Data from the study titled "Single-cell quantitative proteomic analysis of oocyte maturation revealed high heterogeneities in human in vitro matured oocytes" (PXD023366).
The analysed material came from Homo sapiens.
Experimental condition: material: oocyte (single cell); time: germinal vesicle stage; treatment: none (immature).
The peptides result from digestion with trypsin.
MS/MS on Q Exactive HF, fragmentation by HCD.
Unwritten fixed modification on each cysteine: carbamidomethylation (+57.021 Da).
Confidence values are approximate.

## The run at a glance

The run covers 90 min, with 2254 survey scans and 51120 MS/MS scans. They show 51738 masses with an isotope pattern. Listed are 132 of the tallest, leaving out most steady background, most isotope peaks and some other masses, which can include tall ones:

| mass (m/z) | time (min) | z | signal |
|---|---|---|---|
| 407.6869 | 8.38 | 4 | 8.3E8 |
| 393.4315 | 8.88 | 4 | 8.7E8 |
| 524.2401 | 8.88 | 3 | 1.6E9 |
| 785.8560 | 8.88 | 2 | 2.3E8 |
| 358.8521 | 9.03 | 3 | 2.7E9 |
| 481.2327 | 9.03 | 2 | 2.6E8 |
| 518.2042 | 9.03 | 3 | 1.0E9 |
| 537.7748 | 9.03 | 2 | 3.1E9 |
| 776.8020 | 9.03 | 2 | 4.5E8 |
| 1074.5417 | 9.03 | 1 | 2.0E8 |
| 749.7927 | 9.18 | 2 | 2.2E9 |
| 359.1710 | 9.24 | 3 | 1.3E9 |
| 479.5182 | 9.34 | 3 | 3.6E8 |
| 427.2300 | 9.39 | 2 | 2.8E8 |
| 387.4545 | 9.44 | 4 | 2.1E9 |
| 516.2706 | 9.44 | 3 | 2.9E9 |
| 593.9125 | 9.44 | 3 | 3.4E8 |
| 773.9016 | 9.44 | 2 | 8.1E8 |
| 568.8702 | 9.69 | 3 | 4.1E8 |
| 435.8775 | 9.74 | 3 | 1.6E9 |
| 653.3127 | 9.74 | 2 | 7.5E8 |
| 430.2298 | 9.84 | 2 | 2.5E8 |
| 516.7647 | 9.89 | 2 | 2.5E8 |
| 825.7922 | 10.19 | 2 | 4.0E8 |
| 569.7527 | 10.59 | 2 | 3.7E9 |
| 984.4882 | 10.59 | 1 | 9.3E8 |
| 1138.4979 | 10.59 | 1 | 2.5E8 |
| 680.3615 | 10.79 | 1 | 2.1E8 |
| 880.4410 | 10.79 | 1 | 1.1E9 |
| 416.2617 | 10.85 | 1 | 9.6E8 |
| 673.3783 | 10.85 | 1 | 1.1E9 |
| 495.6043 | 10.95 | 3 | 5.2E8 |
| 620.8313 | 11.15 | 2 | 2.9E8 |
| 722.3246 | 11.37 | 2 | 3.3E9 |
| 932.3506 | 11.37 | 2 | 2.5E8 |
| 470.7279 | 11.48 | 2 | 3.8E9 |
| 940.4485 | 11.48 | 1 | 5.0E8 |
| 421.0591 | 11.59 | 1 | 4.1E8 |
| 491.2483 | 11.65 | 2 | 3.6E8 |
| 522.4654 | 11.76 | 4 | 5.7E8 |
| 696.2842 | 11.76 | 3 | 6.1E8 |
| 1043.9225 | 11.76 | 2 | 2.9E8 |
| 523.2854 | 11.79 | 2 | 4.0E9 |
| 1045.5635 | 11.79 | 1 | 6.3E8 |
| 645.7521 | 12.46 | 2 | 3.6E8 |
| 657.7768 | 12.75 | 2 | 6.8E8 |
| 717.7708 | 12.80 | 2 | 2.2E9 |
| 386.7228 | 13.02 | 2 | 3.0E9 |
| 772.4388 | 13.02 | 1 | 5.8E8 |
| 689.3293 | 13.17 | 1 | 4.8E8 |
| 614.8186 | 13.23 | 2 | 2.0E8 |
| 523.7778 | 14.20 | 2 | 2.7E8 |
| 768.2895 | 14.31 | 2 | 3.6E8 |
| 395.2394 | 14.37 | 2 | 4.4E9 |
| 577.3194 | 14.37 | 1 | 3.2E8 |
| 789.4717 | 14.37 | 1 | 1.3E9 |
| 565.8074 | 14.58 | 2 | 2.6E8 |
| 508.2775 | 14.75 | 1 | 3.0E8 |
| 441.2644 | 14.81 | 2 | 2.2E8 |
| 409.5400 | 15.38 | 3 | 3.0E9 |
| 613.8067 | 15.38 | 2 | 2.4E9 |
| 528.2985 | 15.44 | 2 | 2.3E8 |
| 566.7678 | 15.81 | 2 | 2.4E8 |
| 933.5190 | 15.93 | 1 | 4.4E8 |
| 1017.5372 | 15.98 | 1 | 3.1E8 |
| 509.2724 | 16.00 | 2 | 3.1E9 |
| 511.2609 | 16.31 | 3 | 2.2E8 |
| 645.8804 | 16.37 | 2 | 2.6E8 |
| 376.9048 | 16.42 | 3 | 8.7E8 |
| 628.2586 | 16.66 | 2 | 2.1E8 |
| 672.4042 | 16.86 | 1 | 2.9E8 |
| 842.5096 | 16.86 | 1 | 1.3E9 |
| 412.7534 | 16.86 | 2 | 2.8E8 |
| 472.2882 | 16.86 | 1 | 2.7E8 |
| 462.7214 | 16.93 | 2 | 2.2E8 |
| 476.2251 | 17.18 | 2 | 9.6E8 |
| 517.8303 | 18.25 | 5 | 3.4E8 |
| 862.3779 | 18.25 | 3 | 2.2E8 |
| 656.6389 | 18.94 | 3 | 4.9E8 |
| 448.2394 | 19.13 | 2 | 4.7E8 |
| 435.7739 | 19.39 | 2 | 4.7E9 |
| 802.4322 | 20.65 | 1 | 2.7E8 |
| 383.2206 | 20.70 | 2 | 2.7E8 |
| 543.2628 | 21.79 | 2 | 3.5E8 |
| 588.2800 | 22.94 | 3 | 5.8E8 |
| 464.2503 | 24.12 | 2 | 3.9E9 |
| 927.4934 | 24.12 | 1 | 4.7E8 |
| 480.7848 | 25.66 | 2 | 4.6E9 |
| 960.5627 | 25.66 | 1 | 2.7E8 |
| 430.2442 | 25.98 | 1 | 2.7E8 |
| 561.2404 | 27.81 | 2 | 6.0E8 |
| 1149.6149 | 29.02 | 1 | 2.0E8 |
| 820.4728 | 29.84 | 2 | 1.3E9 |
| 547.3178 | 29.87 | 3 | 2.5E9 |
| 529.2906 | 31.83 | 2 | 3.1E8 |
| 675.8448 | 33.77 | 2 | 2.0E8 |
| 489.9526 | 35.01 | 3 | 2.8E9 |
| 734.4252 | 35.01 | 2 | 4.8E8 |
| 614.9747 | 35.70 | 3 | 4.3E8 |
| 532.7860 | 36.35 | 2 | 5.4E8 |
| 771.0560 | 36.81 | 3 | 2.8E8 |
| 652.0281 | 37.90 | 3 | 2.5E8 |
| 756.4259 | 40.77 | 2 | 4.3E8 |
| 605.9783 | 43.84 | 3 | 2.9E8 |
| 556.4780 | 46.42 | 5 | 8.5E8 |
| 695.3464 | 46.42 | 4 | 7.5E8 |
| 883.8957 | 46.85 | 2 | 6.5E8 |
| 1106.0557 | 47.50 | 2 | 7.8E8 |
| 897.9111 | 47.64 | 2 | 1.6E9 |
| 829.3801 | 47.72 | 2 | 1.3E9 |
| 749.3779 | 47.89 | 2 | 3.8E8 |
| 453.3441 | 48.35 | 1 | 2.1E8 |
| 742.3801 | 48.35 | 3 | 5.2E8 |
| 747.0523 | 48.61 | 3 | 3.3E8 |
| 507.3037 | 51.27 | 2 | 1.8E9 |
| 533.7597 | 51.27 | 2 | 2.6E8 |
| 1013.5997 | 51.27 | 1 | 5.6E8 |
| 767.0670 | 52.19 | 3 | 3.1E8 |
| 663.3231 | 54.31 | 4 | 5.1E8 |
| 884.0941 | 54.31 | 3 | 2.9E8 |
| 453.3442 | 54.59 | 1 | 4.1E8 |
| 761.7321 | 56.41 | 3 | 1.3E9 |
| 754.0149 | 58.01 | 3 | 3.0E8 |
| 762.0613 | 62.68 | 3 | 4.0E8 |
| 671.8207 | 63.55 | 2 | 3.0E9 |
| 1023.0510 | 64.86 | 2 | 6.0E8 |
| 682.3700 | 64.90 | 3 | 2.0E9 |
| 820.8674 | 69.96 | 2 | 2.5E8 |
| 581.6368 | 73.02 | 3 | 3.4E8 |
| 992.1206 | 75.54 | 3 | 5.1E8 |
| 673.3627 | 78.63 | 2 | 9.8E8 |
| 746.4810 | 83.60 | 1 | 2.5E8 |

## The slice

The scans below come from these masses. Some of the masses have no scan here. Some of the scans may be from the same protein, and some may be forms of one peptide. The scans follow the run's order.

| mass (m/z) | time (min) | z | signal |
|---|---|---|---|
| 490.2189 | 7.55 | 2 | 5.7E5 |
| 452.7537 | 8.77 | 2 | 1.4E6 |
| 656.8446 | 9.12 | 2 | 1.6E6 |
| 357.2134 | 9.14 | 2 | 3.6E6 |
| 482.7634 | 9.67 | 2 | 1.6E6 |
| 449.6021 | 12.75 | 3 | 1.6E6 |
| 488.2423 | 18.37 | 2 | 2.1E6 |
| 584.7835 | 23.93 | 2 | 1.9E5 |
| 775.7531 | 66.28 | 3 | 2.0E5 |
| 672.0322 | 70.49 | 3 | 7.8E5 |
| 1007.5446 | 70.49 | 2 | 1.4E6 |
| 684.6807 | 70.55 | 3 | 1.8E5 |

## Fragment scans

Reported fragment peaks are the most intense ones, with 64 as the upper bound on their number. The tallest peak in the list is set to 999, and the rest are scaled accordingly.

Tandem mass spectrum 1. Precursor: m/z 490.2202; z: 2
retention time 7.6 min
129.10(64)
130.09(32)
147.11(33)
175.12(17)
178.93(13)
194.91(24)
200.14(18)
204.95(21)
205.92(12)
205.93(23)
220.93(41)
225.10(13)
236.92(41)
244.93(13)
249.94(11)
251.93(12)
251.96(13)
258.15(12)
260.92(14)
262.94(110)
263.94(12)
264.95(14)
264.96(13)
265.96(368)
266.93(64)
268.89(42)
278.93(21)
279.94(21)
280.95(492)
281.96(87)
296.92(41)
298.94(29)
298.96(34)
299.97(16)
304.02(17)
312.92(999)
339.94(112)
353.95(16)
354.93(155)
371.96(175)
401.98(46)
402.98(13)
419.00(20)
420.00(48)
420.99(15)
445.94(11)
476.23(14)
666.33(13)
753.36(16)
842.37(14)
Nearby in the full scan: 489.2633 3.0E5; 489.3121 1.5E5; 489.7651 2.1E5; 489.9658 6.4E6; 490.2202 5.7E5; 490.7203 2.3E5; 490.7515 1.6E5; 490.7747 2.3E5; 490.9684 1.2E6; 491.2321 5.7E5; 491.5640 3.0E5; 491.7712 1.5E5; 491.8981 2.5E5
Top hit: HSYDCGIK
Probability correct: 90%
Assigned peaks: y1 at 147.11 | y7 at 842.37 | b2 at 225.10 | y1-H2O at 129.10 | y1-NH3 at 130.09

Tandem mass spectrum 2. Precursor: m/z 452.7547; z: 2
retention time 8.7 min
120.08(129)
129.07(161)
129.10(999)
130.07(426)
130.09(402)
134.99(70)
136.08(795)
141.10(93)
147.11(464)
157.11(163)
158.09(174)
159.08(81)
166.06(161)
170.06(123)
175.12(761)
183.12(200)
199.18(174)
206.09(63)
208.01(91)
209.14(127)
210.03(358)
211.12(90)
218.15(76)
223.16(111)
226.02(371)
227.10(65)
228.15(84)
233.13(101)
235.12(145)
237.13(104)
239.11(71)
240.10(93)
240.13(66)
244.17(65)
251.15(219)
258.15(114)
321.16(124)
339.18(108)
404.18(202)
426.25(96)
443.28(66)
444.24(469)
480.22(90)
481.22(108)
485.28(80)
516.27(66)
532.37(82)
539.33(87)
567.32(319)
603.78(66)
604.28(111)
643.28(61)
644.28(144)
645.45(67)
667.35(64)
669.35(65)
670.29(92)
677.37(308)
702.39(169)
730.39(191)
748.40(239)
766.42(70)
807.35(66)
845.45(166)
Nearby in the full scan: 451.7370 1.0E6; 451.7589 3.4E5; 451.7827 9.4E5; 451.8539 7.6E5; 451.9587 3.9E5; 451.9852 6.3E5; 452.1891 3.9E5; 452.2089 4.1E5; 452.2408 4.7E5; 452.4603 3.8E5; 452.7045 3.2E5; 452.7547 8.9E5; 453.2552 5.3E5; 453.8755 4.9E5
Top hit: RAPELYR
Probability correct: 95%
Assigned peaks: y1 at 175.12 | y5 at 677.37 | y5++ at 339.18 | y6 at 748.40 | b2 at 228.15 | b5 at 567.32 | b6 at 730.39 | y1-H2O at 157.11 | y1-NH3 at 158.09 | y2-NH3 at 321.16 | b2-NH3 at 211.12 | a5 at 539.33 | a6 at 702.39 | p-NH3++ at 444.24 | immonium Y at 136.08

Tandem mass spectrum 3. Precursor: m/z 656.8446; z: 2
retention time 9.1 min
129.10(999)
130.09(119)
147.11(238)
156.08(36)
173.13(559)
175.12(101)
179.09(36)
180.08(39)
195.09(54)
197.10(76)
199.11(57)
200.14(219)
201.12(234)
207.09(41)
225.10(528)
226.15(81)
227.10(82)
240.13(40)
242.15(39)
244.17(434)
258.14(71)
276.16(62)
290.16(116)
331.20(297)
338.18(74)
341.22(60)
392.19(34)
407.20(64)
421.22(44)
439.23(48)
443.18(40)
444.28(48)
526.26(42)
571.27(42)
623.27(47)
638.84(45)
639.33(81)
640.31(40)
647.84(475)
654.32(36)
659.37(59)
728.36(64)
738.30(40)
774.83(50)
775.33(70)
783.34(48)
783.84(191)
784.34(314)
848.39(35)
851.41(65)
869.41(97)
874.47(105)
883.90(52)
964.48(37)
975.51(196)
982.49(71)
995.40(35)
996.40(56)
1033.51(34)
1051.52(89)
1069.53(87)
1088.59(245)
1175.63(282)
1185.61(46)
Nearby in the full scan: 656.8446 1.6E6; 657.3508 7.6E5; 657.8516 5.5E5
Top hit: HSLTSQSQISPK
Probability correct: 99%
Assigned peaks: y1 at 147.11 | y2 at 244.17 | y3 at 331.20 | y4 at 444.28 | y6 at 659.37 | y8 at 874.47 | y9 at 975.51 | y10 at 1088.59 | y11 at 1175.63 | b2 at 225.10 | b3 at 338.18 | b4 at 439.23 | b5 at 526.26 | b6 at 654.32 | b8 at 869.41 | b9 at 982.49 | b10 at 1069.53 | y1-H2O at 129.10 | y1-NH3 at 130.09 | y2-H2O at 226.15 | b2-H2O at 207.09 | b4-H2O at 421.22 | b8-H2O at 851.41 | b9-H2O at 964.48 | b10-H2O at 1051.52 | a2 at 197.10 | p-H2O++ at 647.84 | internal QI at 242.15
Likely also present: SLAKPETDKEQDSEMEK (3+), giving b2 at 201.12 | y2 at 276.16 | y3 at 407.20 | y5 at 623.27 | y6 at 738.30 | y8 at 995.40

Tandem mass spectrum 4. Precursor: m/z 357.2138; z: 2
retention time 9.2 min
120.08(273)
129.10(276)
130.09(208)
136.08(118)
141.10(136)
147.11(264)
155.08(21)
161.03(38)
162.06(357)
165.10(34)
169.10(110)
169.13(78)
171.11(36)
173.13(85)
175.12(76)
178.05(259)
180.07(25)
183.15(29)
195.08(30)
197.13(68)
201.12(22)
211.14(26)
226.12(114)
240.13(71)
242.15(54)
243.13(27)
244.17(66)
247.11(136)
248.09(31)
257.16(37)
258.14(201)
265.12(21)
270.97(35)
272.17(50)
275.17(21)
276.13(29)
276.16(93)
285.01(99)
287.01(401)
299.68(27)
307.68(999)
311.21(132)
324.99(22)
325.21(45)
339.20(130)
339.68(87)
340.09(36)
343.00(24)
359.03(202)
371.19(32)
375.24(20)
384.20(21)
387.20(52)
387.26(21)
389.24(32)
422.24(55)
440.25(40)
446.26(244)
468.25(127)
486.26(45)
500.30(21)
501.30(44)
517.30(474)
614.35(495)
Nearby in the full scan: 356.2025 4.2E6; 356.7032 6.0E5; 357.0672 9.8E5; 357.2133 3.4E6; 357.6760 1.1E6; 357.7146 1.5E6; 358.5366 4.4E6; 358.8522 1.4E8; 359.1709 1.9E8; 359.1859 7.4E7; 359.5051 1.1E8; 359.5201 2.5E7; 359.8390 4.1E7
Top hit: VPAGLEK
Probability correct: 99%
Assigned peaks: y1 at 147.11 | y2 at 276.16 | y3 at 389.24 | y4 at 446.26 | y5 at 517.30 | y6 at 614.35 | y6++ at 307.68 | b2 at 197.13 | y1-H2O at 129.10 | y1-NH3 at 130.09 | y2-H2O at 258.14 | a2 at 169.13 | internal PA-CO at 141.10 | internal PA at 169.10 | internal GL at 171.11 | internal PAG at 226.12 | internal AGL at 242.15 | internal LE at 243.13 | internal PAGL at 339.20 | internal AGLE at 371.19 | internal PAGLE at 468.25

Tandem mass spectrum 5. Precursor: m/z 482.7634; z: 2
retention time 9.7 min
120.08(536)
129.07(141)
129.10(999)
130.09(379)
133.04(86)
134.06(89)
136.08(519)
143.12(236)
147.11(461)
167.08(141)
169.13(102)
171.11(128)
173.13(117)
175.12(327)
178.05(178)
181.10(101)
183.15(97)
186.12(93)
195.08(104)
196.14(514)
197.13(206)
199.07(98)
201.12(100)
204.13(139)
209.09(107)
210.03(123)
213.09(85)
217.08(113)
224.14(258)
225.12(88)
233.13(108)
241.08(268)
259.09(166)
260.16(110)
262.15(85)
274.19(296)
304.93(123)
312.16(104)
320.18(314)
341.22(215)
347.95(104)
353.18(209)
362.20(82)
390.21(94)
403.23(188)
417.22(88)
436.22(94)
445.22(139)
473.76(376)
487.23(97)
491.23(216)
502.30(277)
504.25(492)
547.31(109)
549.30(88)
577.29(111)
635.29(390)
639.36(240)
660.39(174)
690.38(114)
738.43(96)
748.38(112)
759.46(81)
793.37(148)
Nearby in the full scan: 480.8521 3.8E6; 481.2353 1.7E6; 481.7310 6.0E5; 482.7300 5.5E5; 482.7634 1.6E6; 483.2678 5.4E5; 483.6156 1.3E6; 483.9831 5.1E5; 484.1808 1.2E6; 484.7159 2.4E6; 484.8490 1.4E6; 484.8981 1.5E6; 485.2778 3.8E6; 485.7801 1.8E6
Top hit: EPVHVEVR
Probability correct: 99%
Assigned peaks: y1 at 175.12 | y2 at 274.19 | y3 at 403.23 | y4 at 502.30 | y5 at 639.36 | y5++ at 320.18 | y6 at 738.43 | b2-H2O at 209.09 | b4-H2O at 445.22 | p-H2O++ at 473.76

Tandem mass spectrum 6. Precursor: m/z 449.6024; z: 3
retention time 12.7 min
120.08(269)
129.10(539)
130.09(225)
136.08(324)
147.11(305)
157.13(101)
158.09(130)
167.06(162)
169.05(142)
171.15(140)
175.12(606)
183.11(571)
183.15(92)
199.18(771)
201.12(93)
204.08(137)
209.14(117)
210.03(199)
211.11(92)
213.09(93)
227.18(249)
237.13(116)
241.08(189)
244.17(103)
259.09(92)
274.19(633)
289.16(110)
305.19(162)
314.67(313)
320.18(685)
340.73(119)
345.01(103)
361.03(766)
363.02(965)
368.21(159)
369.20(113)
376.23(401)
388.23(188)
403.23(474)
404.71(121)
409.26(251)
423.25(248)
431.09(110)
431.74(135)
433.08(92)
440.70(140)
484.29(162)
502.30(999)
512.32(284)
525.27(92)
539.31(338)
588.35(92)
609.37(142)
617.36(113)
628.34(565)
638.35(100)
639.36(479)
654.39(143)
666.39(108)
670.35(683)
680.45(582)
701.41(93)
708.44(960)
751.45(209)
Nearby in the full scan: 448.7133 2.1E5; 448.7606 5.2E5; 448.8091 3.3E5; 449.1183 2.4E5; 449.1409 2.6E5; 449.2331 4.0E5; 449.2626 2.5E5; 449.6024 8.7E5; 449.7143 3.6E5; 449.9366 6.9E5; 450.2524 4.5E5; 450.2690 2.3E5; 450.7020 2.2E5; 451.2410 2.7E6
Against scan 5, this peptide measures about 382.27 Da heavier. The peaks in common include that scan's y1, y2, y3, y4, y5 and y5++.
Top hit: LLREPVHVEVR
Probability correct: 99%
Assigned peaks: y1 at 175.12 | y2 at 274.19 | y3 at 403.23 | y4 at 502.30 | y5 at 639.36 | y5++ at 320.18 | y10++ at 617.36 | b2 at 227.18 | b4 at 512.32 | b5 at 609.37 | b5++ at 305.19 | b6 at 708.44 | b7++ at 423.25 | y1-NH3 at 158.09 | y4-H2O at 484.29 | a2 at 199.18 | a6 at 680.45

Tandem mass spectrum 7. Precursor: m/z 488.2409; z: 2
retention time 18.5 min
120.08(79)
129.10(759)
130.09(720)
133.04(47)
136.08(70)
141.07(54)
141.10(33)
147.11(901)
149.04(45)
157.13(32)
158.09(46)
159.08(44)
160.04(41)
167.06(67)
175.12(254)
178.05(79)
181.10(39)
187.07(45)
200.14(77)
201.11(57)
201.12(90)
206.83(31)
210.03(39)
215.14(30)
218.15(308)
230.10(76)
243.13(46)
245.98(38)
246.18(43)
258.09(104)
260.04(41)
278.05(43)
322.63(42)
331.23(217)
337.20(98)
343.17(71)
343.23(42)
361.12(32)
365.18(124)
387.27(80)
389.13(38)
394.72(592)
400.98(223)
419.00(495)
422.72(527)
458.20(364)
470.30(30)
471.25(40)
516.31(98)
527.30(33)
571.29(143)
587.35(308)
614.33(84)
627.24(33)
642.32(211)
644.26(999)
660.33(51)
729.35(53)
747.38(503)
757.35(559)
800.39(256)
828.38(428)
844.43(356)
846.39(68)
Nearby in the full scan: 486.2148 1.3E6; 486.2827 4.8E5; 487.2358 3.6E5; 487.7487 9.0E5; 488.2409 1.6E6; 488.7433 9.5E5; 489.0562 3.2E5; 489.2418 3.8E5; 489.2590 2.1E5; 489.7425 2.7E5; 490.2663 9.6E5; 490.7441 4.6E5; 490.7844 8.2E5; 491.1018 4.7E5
Top hit: MPCAELVR
Probability correct: 99%
Assigned peaks: y1 at 175.12 | y3 at 387.27 | y4 at 516.31 | y5 at 587.35 | y6 at 747.38 | y7 at 844.43 | y7++ at 422.72 | b3 at 389.13 | y1-NH3 at 158.09 | a2 at 201.11 | immonium C(cam) at 133.04

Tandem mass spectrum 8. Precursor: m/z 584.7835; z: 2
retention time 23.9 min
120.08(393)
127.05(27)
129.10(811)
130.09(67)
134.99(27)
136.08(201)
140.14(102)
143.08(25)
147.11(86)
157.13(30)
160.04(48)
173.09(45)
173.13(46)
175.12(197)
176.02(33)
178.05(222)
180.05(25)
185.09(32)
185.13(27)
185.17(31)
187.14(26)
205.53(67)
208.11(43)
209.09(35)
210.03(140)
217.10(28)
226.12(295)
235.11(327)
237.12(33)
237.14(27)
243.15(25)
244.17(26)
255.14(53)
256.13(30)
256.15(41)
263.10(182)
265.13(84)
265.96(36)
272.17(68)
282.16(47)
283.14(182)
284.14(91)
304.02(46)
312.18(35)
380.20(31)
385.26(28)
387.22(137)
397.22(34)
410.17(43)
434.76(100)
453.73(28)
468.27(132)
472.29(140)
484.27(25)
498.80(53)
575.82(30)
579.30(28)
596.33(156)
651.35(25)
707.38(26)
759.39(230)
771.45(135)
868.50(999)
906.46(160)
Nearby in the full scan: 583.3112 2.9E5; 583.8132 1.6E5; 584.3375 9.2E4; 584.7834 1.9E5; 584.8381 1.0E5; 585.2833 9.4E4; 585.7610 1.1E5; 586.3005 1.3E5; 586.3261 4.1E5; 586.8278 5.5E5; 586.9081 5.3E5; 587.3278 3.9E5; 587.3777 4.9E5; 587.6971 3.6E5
Top hit: DFFYQGVHR
Probability correct: 99%
Assigned peaks: y1 at 175.12 | y2 at 312.18 | y4 at 468.27 | y5 at 596.33 | y6 at 759.39 | y6++ at 380.20 | y7 at 906.46 | y7++ at 453.73 | b2 at 263.10 | b3 at 410.17 | y5-NH3 at 579.30 | a2 at 235.11 | immonium F at 120.08 | immonium Y at 136.08

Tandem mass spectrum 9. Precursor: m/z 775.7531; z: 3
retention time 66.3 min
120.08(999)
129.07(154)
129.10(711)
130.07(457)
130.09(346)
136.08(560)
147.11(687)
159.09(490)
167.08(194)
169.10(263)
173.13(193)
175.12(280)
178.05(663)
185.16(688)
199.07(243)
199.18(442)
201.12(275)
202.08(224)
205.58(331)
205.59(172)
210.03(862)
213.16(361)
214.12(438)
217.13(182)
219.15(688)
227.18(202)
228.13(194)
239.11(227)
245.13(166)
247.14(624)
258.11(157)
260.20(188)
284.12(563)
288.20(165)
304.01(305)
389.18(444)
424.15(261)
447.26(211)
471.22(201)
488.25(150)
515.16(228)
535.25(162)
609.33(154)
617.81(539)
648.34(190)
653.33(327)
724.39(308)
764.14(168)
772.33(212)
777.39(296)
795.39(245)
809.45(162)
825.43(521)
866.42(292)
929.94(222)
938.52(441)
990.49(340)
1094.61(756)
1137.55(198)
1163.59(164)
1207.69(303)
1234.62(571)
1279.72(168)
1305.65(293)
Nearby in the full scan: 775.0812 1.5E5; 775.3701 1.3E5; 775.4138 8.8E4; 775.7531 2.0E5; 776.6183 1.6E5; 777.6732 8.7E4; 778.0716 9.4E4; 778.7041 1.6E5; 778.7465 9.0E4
Top hit: VNSTMLNQDLIGVLTGNQHLR via the M+2 peak
Probability correct: 85%
Assigned peaks: y1 at 175.12 | y2 at 288.20 | y6 at 724.39 | y7 at 825.43 | y8 at 938.52 | y10 at 1094.61 | y11 at 1207.69 | b2 at 214.12 | b3-NH3 at 284.12

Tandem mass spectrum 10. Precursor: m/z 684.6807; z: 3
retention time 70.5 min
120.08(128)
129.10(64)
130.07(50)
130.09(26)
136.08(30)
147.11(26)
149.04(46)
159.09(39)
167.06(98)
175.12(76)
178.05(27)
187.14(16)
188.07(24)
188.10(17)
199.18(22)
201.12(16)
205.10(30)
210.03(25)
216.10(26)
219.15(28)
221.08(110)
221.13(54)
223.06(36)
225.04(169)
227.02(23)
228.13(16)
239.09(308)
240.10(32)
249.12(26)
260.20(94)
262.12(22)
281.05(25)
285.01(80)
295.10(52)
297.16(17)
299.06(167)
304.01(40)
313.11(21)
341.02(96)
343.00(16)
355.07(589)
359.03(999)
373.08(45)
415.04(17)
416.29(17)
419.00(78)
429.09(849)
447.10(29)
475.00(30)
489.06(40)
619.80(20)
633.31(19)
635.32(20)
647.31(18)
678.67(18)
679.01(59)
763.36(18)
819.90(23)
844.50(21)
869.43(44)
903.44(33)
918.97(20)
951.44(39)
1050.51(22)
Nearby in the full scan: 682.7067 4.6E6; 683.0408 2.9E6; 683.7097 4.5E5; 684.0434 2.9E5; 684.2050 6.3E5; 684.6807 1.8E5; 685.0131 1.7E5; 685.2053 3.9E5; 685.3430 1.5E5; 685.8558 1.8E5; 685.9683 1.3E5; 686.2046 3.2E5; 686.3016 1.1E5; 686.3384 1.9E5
Top hit: NTVVLFVPQQEAWVVER plus a calcium ion in place of two protons (+37.947 Da), site not determined
Probability correct: 20%
Also possible: FGSGMNMGRINEILSNALK (prob. 5%)
The fragments do not clearly separate these candidates.
Assigned peaks (top candidate): y1 at 175.12 | y12++ at 763.36 | y13++ at 819.90 | y14++ at 869.43 | y15++ at 918.97 | b2 at 216.10 | b3-H2O at 297.16 | a2 at 188.10 | p-H2O+++ at 678.67 | p-NH3+++ at 679.01 | immonium F at 120.08 | immonium W at 159.09

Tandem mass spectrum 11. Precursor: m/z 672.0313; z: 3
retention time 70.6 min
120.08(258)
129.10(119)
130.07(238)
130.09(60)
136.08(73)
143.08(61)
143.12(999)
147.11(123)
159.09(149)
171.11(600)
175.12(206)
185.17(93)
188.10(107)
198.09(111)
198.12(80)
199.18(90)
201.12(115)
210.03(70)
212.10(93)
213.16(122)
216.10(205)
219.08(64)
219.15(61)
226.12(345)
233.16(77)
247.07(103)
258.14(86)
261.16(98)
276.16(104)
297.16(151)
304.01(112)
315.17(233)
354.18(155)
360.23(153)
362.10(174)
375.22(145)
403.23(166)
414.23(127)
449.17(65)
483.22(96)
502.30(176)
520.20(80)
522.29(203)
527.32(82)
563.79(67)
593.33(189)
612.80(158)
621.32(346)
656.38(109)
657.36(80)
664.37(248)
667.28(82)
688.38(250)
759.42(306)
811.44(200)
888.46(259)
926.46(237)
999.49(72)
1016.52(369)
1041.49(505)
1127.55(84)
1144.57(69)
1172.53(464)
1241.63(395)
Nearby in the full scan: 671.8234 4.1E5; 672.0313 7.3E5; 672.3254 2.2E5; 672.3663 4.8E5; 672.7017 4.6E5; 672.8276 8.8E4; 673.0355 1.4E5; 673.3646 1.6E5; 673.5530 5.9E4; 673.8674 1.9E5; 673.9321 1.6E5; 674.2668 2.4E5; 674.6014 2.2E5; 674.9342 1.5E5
Top hit: NTVVLFVPQQEAWVVER
Probability correct: 99%
Assigned peaks: y1 at 175.12 | y3 at 403.23 | y4 at 502.30 | y5 at 688.38 | y6 at 759.42 | y7 at 888.46 | y8 at 1016.52 | y9 at 1144.57 | y10 at 1241.63 | y10++ at 621.32 | b2 at 216.10 | b3 at 315.17 | b4 at 414.23 | b5 at 527.32 | y8-NH3 at 999.49 | y9-NH3 at 1127.55 | y9-H2O++ at 563.79 | y10-NH3++ at 612.80 | b2-H2O at 198.09 | b3-H2O at 297.16 | b6-H2O at 656.38 | b6-NH3 at 657.36 | a2 at 188.10 | internal PQQ at 354.18 | internal VLF at 360.23 | internal PQQE at 483.22 | immonium F at 120.08 | immonium W at 159.09
Likely also present: AVMDDFAAFVEK (2+), giving y1 at 147.11 | b2 at 171.11 | y2 at 276.16 | y3 at 375.22 | y4 at 522.29 | y5 at 593.33 | y6 at 664.37 | y7 at 811.44 | y8 at 926.46 | y9 at 1041.49 | y10 at 1172.53

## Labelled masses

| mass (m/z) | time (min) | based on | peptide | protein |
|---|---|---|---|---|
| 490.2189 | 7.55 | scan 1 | HSYDCGIK | ZP1 |
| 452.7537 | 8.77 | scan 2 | RAPELYR | PREB |
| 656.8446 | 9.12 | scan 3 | HSLTSQSQISPK | CAPRIN2 |
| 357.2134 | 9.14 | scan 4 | VPAGLEK | DDT (or a close relative) |
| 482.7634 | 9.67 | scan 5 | EPVHVEVR | ZP1 |
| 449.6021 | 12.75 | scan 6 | LLREPVHVEVR | ZP1 |
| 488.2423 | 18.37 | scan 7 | MPCAELVR | IGFBP2 |
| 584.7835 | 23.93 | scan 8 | DFFYQGVHR | NLRP8 |
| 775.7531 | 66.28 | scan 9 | VNSTMLNQDLIGVLTGNQHLR via the M+2 peak | NLRP8 |
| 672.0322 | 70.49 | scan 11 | NTVVLFVPQQEAWVVER | STOML2 |
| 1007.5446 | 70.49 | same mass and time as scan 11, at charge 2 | NTVVLFVPQQEAWVVER | STOML2 |
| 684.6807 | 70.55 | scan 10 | NTVVLFVPQQEAWVVER and a calcium ion in place of two protons (+37.947 Da), position not fixed by the fragments (only a guess) | STOML2, if the peptide is right |

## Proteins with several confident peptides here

- Scans 1, 5 and 6: 3 peptides of Zona pellucida sperm-binding protein 1 (ZP1, P60852). These scans cover residues 39-46 and 431-441 of its 638 residues.
- Scans 8 and 9: 2 peptides of NACHT, LRR and PYD domains-containing protein 8 (NLRP8, Q86W28). These scans cover residues 176-184 and 742-762 of its 1048 residues.